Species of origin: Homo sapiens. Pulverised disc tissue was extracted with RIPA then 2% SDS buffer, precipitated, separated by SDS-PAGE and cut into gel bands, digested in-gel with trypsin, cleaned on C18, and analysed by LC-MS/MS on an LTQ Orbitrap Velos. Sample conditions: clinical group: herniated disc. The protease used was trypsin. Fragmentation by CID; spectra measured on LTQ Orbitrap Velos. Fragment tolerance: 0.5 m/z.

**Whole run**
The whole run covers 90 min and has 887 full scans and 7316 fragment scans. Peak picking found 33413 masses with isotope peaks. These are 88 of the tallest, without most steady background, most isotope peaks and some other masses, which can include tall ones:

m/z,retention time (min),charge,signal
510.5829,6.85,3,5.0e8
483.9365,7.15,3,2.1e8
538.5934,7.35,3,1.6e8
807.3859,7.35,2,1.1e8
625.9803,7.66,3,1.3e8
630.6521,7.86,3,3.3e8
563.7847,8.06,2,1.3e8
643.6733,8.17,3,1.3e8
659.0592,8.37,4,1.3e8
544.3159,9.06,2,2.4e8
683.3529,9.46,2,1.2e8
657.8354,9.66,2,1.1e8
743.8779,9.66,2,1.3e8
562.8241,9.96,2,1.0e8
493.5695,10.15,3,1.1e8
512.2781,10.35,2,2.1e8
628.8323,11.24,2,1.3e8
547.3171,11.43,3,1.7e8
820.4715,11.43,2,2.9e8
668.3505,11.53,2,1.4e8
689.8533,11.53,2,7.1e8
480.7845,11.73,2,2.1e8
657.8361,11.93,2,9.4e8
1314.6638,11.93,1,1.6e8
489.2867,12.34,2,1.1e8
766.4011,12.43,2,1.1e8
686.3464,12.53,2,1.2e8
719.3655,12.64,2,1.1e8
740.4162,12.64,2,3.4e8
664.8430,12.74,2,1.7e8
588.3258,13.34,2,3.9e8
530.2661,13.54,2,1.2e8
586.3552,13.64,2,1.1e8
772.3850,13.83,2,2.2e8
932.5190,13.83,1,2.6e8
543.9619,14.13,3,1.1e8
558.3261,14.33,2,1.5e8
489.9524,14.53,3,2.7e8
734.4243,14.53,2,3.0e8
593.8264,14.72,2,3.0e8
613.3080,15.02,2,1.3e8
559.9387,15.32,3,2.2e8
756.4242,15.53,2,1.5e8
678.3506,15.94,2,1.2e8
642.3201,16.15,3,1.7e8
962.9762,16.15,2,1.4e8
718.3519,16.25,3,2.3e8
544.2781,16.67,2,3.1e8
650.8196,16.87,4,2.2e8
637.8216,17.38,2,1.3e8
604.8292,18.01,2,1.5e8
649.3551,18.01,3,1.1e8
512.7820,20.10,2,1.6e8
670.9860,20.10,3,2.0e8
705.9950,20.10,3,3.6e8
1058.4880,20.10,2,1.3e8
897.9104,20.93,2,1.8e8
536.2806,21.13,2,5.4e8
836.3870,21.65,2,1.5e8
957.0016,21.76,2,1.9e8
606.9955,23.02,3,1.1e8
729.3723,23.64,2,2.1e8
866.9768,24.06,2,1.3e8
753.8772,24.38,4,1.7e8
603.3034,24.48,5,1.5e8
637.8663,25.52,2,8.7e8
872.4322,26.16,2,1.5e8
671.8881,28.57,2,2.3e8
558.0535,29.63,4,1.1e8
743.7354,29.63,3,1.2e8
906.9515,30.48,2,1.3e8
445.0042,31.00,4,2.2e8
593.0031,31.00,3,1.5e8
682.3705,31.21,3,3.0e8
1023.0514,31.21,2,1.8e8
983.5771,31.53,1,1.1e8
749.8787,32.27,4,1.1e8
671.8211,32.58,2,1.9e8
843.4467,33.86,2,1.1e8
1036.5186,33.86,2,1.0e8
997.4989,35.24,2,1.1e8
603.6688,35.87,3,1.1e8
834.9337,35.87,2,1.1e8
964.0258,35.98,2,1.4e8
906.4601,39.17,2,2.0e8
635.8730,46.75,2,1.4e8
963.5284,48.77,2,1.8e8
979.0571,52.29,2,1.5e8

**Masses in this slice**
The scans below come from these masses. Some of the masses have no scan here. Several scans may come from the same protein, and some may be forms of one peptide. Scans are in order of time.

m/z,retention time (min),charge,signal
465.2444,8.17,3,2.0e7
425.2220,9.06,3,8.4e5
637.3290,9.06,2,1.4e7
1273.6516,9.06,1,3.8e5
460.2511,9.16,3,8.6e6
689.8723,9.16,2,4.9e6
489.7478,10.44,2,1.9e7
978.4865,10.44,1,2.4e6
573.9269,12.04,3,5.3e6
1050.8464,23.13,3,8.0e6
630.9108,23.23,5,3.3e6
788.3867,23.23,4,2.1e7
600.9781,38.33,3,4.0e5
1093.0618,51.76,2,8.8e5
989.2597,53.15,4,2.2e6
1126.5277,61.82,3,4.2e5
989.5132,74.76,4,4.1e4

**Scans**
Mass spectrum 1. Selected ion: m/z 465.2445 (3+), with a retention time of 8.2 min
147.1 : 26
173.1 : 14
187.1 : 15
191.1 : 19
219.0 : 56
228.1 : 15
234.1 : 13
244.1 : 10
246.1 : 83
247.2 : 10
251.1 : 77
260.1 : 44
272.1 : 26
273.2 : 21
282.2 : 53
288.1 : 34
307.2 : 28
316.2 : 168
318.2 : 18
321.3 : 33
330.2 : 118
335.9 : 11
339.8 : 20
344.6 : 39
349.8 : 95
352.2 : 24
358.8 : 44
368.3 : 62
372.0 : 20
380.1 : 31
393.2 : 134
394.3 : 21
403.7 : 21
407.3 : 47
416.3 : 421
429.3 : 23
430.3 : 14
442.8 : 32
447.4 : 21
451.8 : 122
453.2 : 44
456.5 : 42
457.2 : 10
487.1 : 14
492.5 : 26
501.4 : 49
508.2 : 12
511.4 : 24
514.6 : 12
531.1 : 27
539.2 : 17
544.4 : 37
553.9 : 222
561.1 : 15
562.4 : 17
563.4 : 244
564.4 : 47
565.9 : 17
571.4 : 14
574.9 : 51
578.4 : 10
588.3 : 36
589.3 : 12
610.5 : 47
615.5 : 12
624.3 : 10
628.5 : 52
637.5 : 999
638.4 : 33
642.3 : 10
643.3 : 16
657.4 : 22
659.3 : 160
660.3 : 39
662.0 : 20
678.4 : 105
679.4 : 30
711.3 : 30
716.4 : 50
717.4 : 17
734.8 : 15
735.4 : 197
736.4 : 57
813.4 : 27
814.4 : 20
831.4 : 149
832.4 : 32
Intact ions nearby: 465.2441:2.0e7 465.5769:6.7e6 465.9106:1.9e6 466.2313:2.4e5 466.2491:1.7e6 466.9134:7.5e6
Ion assignments:
y2+	246.1
b2+	288.1
b6++	330.2
y6++	339.8
b7-H2O++	349.8
b7++	358.8
y7++	368.3
y3+	393.2
y3+ iso1	394.3
y8++	403.7
b3+ or b8++	416.3
b10++	501.4
y11++	553.9
y5+	563.4
y5+ iso1	564.4
b11++	574.9
b5+	588.3
b5+ iso1	589.3
y12++	610.5
b6+	659.3
b6+ iso1	660.3
y6+	678.4
y6+ iso1	679.4
b7+	716.4
b7+ iso1	717.4
y7+	735.4
y7+ iso1	736.4
b8-H2O+	813.4
b8+	831.4
b8+ iso1	832.4
Peptide call: C(pam)LKDGAGDVAFVK
Posterior probability: 85%
Competing matches: something else - 15%
Protein: Serotransferrin (TF, P02787)

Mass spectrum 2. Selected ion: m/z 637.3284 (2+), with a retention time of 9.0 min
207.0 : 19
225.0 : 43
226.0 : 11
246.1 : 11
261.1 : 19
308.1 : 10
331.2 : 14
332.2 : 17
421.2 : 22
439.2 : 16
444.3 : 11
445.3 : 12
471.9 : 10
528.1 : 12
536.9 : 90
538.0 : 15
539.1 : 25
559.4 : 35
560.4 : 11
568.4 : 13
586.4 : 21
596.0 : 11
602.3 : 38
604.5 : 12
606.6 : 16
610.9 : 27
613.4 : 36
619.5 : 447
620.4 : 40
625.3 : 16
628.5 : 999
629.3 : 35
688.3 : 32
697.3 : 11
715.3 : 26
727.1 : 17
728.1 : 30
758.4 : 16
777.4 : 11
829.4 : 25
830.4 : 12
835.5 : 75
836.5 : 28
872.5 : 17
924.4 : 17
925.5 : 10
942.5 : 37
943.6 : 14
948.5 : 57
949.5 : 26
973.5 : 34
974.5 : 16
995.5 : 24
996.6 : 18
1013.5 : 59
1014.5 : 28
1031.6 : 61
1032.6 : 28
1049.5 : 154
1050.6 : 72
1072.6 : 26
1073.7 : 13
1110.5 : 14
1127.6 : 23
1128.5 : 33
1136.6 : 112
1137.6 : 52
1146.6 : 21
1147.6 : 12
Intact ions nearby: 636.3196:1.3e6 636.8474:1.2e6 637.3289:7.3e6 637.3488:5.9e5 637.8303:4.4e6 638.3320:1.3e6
Ion assignments:
b2+	225.0
b4-H2O+	421.2
y5+	559.4
y5+ iso1	560.4
b5+	586.4
precursor-H2O++	628.5
y6+	688.3
b6+	715.3
b7+	829.4
b7+ iso1	830.4
y7+	835.5
y7+ iso1	836.5
b8+	942.5
b8+ iso1	943.6
y8+	948.5
y8+ iso1	949.5
b9-H2O+	995.5
b9-H2O+ iso1	996.6
b9+	1013.5
b9+ iso1	1014.5
y9-H2O+	1031.6
y9+	1049.5
y9+ iso1	1050.6
b10+	1127.6
y10+	1136.6
y10+ iso1	1137.6
Peptide call: HSTIFENLANK
Posterior probability: 99%
Protein: Serotransferrin (TF, P02787)

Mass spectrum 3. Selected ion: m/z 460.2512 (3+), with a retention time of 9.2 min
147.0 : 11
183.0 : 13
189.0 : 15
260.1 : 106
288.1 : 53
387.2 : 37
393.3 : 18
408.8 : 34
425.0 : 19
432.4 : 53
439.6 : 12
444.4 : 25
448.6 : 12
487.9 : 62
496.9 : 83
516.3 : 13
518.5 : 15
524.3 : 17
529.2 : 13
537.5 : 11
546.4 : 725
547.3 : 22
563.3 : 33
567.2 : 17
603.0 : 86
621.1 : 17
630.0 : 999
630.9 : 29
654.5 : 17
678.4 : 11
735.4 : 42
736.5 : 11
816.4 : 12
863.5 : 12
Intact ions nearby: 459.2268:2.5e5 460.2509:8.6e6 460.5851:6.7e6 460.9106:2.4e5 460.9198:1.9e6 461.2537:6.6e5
Ion assignments:
a2+	260.1
b2+	288.1
b3+	387.2
b7++	408.8
y8++	432.4
y9-H2O++	487.9
y9++	496.9
y10++	546.4
y5+	563.3
y11++	603.0
y6+	678.4
y7+	735.4
y7+ iso1	736.5
b7+	816.4
y8+	863.5
Peptide call: C(pam)LVEKGDVAFVK
Posterior probability: 90%
Protein: Serotransferrin (TF, P02787)

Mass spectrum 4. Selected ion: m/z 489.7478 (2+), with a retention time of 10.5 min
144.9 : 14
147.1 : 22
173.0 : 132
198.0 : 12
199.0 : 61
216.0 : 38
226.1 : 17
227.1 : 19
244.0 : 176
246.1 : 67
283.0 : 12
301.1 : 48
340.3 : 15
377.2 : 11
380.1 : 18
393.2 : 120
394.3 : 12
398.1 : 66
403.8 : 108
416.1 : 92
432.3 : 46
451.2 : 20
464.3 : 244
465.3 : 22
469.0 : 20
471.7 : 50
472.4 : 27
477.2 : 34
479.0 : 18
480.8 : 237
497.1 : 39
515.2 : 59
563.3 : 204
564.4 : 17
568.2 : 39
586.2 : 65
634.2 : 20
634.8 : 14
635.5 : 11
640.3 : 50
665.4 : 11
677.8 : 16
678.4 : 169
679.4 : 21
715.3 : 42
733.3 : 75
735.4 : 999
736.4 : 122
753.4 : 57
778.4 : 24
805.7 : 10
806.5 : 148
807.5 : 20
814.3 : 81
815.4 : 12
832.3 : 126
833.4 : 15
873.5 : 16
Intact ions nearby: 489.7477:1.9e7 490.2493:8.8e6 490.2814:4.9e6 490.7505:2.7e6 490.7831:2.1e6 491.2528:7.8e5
Relative to scan 1, this peptide measures about 415.23 Da lighter. The peaks in common include scan 1's y2+, y3+, y5+, y6+, y7+ and y8++. Moved by the same mass: that scan's b5+ to 173.0 (b2+ here), b6+ to 244.0 (b3+ here), b7+ to 301.1 (b4+ here), b8+ to 416.1 (b5+ here).
Ion assignments:
y1+	147.1
b2+	173.0
a3+	216.0
b3+	244.0
y2+	246.1
b4+	301.1
y3+	393.2
y3+ iso1	394.3
b5-H2O+	398.1
y8++	403.8
b5+	416.1
y9++	432.3
y4+	464.3
y4+ iso1	465.3
precursor-H2O++	480.8
b6-H2O+	497.1
b6+	515.2
y5+	563.3
y5+ iso1	564.4
b7-H2O+	568.2
b7+	586.2
y6+	678.4
y6+ iso1	679.4
b8-H2O+	715.3
b8+	733.3
y7+	735.4
y7+ iso1	736.4
y8+	806.5
y8+ iso1	807.5
b9-H2O+	814.3
b9-H2O+ iso1	815.4
b9+	832.3
b9+ iso1	833.4
Peptide call: DGAGDVAFVK
Posterior probability: 99%
Protein: Serotransferrin (TF, P02787)

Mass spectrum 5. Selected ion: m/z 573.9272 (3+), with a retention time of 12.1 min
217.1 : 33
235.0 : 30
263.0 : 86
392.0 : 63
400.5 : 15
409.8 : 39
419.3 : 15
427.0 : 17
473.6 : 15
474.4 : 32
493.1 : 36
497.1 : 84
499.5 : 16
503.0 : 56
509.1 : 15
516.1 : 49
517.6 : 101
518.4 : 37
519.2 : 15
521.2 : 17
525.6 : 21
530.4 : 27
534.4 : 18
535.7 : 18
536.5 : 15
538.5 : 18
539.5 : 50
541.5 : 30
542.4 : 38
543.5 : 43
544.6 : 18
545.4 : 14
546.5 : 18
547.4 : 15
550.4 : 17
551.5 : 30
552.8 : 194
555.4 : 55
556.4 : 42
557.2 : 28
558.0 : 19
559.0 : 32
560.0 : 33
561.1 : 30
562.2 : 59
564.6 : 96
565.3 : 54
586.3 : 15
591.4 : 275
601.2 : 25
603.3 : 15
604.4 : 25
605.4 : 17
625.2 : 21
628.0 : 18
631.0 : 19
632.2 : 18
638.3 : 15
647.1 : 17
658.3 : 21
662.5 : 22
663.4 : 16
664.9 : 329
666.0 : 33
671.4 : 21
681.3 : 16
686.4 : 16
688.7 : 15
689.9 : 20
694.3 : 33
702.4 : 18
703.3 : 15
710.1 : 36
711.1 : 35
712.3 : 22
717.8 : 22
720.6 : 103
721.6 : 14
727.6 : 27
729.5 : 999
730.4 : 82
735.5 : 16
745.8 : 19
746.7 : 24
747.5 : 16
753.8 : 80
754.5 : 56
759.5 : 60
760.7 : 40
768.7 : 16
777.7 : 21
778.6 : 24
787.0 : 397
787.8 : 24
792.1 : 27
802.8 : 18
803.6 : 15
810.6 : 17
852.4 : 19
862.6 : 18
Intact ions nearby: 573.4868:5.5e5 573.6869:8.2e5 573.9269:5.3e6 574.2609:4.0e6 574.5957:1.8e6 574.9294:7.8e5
Ion assignments:
a2+	235.0
b2+	263.0
b3+	392.0
y5+	516.1
y10++	517.6
y11++	591.4
y12++	664.9
y13-H2O++ or y13-NH3++	720.6
y13++	729.5
y14++	787.0
Peptide call: FDEFFSEGC(pam)APGSKK
Posterior probability: 65%
Competing matches: something else - 35%
Protein: Serotransferrin (TF, P02787), if the peptide is right

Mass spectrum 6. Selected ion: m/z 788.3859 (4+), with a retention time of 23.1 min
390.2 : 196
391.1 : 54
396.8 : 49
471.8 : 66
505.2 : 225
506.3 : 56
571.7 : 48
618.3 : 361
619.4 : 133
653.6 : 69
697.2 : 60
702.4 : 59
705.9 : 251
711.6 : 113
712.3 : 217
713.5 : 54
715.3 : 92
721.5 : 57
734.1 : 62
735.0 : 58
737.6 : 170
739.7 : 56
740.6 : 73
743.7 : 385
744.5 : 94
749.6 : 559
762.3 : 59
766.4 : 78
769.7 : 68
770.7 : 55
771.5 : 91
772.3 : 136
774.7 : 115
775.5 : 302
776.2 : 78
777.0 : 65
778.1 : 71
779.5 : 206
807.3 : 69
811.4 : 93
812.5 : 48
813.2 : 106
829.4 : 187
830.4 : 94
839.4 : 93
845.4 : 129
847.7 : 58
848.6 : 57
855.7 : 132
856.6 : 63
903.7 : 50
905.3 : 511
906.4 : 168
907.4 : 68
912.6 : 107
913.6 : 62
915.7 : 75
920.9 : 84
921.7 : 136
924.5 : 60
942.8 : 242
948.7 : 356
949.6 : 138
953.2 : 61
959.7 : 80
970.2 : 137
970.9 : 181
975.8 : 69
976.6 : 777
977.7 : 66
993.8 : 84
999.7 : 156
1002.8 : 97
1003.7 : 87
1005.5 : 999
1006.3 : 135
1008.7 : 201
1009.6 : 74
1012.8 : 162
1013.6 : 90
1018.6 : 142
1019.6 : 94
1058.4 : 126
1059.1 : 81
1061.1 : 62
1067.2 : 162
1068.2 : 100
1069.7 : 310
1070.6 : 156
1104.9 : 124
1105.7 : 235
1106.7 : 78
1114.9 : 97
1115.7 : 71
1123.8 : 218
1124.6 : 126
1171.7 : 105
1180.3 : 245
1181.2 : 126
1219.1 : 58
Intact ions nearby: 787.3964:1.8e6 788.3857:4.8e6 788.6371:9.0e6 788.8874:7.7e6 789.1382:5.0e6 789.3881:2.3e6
Ion assignments:
y3+	390.2
y3+ iso1	391.1
y4+	505.2
y4+ iso1	506.3
y5+	618.3
y5+ iso1	619.4
b6+	715.3
b13++	721.5
b19+++	749.6
b7-H2O+	811.4
b7-H2O+ iso1	812.5
b7+	829.4
b7+ iso1	830.4
y13++ or y21+++	855.7
y7+	905.3
y7+ iso1	906.4
b16++	920.9
b8-H2O+	924.5
y15++	948.7
y24+++	976.6
y25+++	1005.5
y16++	1012.8
y8+	1018.6
y8+ iso1	1019.6
b18++	1067.2
y17++	1069.7
b19++	1123.8
b20++	1180.3
Peptide call: HSTIFENLANKADRDQYELLC(pam)LDNTR
Posterior probability: 90%
Protein: Serotransferrin (TF, P02787)

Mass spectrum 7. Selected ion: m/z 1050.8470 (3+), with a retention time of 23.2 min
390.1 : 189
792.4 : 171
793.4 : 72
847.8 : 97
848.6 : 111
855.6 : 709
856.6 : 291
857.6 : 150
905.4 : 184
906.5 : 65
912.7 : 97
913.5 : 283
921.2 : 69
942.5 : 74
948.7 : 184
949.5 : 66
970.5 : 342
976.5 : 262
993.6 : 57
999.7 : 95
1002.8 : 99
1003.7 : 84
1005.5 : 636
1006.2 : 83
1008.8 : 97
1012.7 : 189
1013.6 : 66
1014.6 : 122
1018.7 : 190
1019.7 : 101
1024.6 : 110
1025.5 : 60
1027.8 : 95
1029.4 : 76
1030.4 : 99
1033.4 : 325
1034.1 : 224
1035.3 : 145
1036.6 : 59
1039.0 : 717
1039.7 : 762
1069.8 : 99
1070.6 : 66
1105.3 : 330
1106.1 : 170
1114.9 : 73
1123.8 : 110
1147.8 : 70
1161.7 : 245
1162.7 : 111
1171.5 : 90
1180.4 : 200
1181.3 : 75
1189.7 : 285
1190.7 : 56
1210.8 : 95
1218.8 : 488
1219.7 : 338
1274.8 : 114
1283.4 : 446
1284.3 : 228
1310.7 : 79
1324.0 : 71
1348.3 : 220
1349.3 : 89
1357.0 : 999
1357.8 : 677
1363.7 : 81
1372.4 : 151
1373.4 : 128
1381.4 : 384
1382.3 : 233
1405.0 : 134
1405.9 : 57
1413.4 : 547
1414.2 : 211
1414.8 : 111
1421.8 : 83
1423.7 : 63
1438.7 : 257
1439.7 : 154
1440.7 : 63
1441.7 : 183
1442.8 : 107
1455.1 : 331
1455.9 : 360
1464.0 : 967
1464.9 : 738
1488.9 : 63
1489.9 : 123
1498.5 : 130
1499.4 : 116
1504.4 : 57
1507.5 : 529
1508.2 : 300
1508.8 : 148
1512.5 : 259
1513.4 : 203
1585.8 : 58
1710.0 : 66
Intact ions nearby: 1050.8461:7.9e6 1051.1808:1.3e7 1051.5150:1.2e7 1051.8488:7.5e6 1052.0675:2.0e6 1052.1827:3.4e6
Same neutral mass as scan 6, at another charge and at about the same time. Shared peaks include scan 6's b20++, y3+, y7+, y8+, y15++, y16++, y17++ and y25+++.
Ion assignments:
y3+	390.1
y6+	792.4
y6+ iso1	793.4
y13++	855.6
y7+	905.4
y7+ iso1	906.5
b8+	942.5
y15++	948.7
b17-H2O++	993.6
b17++	1002.8
y25+++	1005.5
y16++	1012.7
y8+	1018.7
y8+ iso1	1019.7
y17++	1069.8
y18++	1105.3
b19++	1123.8
y9+	1147.8
y19++	1161.7
b20++	1180.4
y20++	1218.8
y21++	1283.4
y10+	1310.7
b22++	1324.0
y22++	1357.0
b23++	1381.4
y23++	1413.4
y11-NH3+	1421.8
b13-H2O+	1423.7
y11+	1438.7
y11+ iso1	1439.7
b13+	1441.7
b13+ iso1	1442.8
y24++	1464.0
b25++	1488.9
y25++	1507.5
y13+	1710.0
Peptide call: HSTIFENLANKADRDQYELLC(pam)LDNTR
Posterior probability: 70%
Competing matches: something else - 30%
Protein: Serotransferrin (TF, P02787), if the peptide is right

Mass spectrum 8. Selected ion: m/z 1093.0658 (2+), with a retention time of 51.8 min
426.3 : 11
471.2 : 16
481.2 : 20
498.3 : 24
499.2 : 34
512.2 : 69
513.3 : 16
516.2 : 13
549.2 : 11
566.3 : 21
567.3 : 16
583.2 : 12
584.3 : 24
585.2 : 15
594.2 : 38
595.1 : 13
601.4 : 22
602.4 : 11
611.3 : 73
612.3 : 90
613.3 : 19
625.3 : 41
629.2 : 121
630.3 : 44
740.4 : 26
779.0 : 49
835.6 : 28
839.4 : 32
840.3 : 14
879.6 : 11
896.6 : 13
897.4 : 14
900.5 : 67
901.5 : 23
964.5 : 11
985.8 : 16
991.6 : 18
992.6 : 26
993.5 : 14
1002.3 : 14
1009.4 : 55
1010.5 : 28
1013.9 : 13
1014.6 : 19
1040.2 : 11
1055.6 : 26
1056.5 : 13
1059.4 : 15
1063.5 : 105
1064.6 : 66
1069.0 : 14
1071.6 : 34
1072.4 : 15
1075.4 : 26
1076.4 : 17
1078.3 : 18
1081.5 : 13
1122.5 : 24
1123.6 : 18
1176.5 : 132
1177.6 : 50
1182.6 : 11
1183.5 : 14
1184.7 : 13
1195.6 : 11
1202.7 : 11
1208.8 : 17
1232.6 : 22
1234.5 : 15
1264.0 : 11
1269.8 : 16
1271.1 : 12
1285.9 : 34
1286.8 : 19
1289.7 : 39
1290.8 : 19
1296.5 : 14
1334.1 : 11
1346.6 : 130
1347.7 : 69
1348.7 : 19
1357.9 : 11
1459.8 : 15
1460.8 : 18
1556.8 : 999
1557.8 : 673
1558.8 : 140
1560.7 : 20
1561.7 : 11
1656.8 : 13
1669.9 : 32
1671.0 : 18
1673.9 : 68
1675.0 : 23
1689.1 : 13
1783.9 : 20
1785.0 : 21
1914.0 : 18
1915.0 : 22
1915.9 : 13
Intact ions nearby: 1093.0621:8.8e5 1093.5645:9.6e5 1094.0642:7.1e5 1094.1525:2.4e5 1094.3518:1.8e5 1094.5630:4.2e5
Ion assignments:
b5-H2O+	498.3
b5-NH3+	499.2
y4+	512.2
y4+ iso1	513.3
a6+	601.4
b6-H2O+	611.3
b6-NH3+	612.3
b6-NH3+ iso1	613.3
y5+	625.3
b6+	629.2
b6+ iso1	630.3
y6+	740.4
y13++	779.0
y14++	835.6
b8+	839.4
b8+ iso1	840.3
y7+	900.5
y7+ iso1	901.5
b10-NH3+	992.6
b10-NH3+ iso1	993.5
b10+	1009.4
b10+ iso1	1010.5
y8+	1063.5
y8+ iso1	1064.6
b11+	1122.5
b11+ iso1	1123.6
y9+	1176.5
y9+ iso1	1177.6
b12+	1285.9
b12+ iso1	1286.8
y10+	1289.7
y10+ iso1	1290.8
y11+	1346.6
y11+ iso1	1347.7
y13+	1556.8
y13+ iso1	1557.8
y14+	1669.9
y14+ iso1	1671.0
b15+	1673.9
b15+ iso1	1675.0
Peptide call: SAGWNIPIGLLYC(cam)DLPE(me)PR
Posterior probability: 85%
Competing matches: something else - 15%
Protein: Serotransferrin (TF, P02787)

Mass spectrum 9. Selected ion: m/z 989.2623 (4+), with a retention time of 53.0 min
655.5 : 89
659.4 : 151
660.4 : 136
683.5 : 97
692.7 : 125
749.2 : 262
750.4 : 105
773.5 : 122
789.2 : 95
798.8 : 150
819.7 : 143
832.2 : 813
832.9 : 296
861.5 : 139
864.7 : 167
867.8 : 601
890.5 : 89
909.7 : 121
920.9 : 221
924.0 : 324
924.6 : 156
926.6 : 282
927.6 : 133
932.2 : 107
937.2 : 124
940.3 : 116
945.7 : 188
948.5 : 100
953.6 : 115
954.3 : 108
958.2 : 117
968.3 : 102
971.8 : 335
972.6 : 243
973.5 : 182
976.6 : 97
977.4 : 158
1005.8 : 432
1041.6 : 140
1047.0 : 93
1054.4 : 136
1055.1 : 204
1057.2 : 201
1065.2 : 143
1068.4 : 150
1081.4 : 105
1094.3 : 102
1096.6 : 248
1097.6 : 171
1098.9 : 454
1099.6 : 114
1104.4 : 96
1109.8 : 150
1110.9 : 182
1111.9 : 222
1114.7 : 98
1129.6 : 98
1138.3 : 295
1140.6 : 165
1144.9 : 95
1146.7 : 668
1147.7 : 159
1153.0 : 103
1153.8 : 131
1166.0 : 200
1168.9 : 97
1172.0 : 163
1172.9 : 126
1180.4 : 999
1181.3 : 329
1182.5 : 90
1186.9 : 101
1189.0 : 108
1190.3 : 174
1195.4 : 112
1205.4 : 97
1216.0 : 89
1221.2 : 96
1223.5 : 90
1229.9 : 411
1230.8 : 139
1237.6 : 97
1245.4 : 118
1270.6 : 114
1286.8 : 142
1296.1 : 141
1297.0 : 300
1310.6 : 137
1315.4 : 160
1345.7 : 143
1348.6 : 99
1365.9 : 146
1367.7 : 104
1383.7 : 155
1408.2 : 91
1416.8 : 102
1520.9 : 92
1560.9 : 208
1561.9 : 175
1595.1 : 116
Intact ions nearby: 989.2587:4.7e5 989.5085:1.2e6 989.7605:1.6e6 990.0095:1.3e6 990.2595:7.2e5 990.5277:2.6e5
Ion assignments:
y15++	832.2
y16++	867.8
y17++	924.0
y18++	1005.8
y10+	1096.6
y10+ iso1	1097.6
y20++	1098.9
b12+	1140.6
b23++	1146.7
y21++	1180.4
b24++	1195.4
y22++	1229.9
b13-H2O+	1237.6
b27++	1365.9
b15+	1383.7
Peptide call: AIAANEADAVTLDAGLVYDAYLAPNNLKPVVAEFYGSK
Posterior probability: 90%
Protein: Serotransferrin (TF, P02787)

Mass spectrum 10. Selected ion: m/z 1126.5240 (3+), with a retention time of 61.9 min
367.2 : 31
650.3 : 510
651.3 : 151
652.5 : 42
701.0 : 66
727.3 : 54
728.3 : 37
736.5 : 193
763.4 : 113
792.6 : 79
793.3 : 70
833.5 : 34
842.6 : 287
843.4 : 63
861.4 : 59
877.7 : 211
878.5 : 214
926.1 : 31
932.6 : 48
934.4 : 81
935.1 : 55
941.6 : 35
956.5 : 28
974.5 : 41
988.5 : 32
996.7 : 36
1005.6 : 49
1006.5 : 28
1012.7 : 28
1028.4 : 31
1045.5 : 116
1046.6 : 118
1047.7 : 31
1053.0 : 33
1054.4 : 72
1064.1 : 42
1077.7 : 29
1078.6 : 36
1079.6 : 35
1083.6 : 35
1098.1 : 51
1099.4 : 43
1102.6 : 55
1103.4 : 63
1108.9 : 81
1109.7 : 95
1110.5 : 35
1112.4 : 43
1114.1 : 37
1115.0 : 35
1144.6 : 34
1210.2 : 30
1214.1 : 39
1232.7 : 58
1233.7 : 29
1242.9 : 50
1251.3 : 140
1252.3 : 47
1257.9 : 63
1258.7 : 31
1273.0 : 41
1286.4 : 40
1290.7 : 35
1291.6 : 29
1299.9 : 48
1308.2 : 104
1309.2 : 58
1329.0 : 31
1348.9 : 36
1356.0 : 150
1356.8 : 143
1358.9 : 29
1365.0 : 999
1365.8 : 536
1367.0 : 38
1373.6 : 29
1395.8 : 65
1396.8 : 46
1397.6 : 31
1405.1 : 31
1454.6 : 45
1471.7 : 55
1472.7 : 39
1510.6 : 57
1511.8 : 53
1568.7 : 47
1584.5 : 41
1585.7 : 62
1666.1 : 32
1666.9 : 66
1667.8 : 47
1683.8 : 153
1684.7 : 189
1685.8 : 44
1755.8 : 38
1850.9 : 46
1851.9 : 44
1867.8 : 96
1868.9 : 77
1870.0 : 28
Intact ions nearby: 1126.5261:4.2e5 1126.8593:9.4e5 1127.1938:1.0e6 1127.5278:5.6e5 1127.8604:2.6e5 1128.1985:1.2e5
Ion assignments:
y3+	367.2
y5+	650.3
y5+ iso1	651.3
b6-NH3+	727.3
b13++	736.5
y6+	763.4
b15++	842.6
b16++ or y7+	877.7
b17++	934.4
y8-NH3+	988.5
y8+	1005.6
y8+ iso1	1006.5
b9-NH3+	1054.4
y10+	1232.7
y10+ iso1	1233.7
b22++	1251.3
b23++	1308.2
b24-H2O++ or b24-NH3++	1356.0
b24++	1365.0
y11+	1395.8
y11+ iso1	1396.8
b13-NH3+	1454.6
b15+	1683.8
b15+ iso1	1684.7
b17+	1867.8
b17+ iso1	1868.9
Peptide call: QPNC(cam)D(me)DPETEEAALVAIDYINQNLPWGYK
Posterior probability: 15%
Competing matches: QPNC(cam)DD(me)PETEEAALVAIDYINQNLPWGYK - 15%; QPNC(cam)DDPE(me)TEEAALVAIDYINQNLPWGYK - 5%; something else - 65%
Protein: Alpha-2-HS-glycoprotein (AHSG, P02765), if the peptide is right

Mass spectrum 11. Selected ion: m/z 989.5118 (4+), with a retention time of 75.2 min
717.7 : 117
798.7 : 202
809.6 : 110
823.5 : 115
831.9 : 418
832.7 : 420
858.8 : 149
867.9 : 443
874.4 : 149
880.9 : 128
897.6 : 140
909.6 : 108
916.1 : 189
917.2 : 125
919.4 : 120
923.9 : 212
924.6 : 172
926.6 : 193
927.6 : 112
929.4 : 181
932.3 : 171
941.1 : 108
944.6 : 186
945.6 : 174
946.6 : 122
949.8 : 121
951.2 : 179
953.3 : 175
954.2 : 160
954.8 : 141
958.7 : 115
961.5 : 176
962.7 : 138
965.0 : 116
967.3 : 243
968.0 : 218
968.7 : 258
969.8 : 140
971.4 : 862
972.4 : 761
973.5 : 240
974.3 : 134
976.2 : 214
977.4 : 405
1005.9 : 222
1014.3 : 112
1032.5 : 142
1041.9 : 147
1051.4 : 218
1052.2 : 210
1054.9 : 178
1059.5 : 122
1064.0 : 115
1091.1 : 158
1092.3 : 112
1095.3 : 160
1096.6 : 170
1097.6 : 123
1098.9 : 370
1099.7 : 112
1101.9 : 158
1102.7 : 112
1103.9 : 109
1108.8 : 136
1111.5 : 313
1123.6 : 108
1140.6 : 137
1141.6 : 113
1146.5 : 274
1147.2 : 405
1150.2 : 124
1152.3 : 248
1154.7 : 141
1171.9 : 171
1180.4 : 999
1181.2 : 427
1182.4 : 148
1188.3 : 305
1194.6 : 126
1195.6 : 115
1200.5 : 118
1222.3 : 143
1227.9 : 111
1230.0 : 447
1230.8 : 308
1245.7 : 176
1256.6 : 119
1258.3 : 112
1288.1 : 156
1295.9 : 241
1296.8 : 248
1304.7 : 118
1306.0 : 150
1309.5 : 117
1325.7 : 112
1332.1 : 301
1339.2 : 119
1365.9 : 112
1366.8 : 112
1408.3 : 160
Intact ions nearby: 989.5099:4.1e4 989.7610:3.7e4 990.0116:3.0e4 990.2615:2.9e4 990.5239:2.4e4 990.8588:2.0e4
Ion assignments:
y10+	1096.6
y10+ iso1	1097.6
y20++	1098.9
b22++	1111.5
b23++	1147.2
y21++	1180.4
y22++	1230.0
b13+	1256.6
Peptide call: AIAAN(deam)EADAVTLDAGLVYDAYLAPNNLKPVVAEFYGSK
Posterior probability: 30%
Competing matches: AIAANEADAVTLDAGLVYDAYLAPNN(deam)LKPVVAEFYGSK - 15%; AIAANEADAVTLDAGLVYDAYLAPN(deam)NLKPVVAEFYGSK - 15%; something else - 40%
Protein: Serotransferrin (TF, P02787), if the peptide is right

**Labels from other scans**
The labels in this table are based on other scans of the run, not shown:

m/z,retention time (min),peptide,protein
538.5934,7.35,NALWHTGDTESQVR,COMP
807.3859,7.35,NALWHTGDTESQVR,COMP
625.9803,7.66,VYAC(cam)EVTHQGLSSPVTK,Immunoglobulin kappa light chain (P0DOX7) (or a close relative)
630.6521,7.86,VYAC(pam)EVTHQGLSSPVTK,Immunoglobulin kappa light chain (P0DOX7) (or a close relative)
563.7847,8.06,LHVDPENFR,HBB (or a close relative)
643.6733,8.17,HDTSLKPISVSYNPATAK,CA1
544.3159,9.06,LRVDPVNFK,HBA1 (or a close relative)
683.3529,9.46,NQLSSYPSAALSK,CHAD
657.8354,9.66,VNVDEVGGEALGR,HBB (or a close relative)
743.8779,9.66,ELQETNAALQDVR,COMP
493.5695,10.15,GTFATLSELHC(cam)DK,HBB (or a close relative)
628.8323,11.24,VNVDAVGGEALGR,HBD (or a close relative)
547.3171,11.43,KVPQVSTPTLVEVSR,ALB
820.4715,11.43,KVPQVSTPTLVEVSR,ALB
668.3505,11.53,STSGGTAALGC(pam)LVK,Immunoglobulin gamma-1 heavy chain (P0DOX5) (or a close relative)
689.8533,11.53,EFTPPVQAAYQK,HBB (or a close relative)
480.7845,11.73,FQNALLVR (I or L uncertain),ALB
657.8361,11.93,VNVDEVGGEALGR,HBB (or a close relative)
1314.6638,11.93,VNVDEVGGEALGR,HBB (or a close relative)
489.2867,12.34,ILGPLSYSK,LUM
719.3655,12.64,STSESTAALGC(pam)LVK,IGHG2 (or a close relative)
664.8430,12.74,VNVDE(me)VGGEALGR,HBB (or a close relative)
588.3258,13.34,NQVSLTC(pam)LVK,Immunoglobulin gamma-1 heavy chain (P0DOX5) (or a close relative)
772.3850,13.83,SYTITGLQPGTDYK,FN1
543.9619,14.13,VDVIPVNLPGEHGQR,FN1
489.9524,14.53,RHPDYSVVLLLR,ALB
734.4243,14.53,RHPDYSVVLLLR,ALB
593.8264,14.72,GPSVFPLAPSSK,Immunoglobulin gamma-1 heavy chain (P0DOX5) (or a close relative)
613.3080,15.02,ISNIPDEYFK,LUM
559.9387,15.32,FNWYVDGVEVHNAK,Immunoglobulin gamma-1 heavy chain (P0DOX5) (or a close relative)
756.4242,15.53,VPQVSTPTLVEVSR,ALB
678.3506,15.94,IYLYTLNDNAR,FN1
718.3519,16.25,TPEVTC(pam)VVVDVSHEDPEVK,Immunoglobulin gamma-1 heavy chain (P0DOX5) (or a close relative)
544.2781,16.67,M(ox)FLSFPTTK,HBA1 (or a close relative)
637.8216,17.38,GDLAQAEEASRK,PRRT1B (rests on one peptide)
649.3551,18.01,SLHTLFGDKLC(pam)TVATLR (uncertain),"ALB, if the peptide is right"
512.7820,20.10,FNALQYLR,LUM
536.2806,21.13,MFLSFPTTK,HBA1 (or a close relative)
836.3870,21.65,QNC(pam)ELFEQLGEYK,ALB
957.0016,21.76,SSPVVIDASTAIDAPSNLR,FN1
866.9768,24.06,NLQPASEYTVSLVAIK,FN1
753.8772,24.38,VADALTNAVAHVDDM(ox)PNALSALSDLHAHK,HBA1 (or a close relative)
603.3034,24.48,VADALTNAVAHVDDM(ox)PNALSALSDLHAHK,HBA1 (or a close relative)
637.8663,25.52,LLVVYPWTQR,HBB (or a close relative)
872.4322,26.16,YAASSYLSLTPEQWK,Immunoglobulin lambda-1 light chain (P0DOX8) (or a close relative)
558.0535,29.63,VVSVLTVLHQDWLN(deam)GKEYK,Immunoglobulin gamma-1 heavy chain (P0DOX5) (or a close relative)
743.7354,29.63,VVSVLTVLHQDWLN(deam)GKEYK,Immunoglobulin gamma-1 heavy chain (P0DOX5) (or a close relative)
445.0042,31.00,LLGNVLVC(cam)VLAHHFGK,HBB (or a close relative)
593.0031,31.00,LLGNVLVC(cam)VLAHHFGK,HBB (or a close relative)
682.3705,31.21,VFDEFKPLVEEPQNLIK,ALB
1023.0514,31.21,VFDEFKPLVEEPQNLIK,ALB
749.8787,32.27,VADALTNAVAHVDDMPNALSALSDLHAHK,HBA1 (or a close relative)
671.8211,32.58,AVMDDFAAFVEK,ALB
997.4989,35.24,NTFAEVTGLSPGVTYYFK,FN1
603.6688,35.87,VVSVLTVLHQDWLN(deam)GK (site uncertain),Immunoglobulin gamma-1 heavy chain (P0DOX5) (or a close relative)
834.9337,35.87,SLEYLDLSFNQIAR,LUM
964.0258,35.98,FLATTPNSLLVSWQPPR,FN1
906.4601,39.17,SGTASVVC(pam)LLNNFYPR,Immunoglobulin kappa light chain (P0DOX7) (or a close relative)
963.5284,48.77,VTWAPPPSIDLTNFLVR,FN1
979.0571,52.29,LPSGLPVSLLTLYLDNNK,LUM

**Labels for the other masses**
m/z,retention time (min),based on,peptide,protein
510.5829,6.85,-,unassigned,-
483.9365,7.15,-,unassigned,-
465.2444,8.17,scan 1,C(pam)LKDGAGDVAFVK,TF
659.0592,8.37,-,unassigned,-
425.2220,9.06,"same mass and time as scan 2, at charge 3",HSTIFENLANK,TF
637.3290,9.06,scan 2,HSTIFENLANK,TF
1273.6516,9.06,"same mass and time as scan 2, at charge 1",HSTIFENLANK,TF
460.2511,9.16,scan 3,C(pam)LVEKGDVAFVK,TF
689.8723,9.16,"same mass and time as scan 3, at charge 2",C(pam)LVEKGDVAFVK,TF
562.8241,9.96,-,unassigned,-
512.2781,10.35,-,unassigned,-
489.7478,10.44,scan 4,DGAGDVAFVK,TF
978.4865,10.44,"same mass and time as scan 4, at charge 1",DGAGDVAFVK,TF
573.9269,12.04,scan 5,FDEFFSEGC(pam)APGSKK (uncertain),"TF, if the peptide is right"
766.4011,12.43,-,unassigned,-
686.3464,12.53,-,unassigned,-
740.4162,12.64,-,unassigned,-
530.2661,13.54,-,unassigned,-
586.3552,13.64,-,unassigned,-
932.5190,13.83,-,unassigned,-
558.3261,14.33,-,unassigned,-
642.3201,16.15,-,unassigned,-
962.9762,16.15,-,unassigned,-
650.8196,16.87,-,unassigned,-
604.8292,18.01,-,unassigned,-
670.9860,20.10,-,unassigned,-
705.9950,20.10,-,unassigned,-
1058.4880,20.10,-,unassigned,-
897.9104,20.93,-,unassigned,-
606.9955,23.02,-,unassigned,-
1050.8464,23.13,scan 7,HSTIFENLANKADRDQYELLC(pam)LDNTR (uncertain),"TF, if the peptide is right"
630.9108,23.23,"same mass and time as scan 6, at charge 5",HSTIFENLANKADRDQYELLC(pam)LDNTR,TF
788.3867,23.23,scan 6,HSTIFENLANKADRDQYELLC(pam)LDNTR,TF
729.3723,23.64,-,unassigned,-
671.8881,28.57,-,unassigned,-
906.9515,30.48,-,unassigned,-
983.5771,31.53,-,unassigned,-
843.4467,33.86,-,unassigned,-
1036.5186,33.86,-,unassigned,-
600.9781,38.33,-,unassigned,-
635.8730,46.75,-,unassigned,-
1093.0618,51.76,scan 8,SAGWNIPIGLLYC(cam)DLPE(me)PR,TF
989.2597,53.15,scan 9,AIAANEADAVTLDAGLVYDAYLAPNNLKPVVAEFYGSK,TF
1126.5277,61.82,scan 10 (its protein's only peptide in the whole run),QPNC(cam)D(me)DPETEEAALVAIDYINQNLPWGYK (only a guess),"AHSG, if the peptide is right (rests on one peptide)"
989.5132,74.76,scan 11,AIAAN(deam)EADAVTLDAGLVYDAYLAPNNLKPVVAEFYGSK (only a guess),"TF, if the peptide is right"

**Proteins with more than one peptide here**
- Scans 1, 2, 3, 4, 6, 8 and 9: 7 peptides of Serotransferrin (TF, P02787). These scans cover residues 70-107, 144-162, 213-251 and 542-553 of its 698 residues. Scans 5, 7 and 11 may belong here too.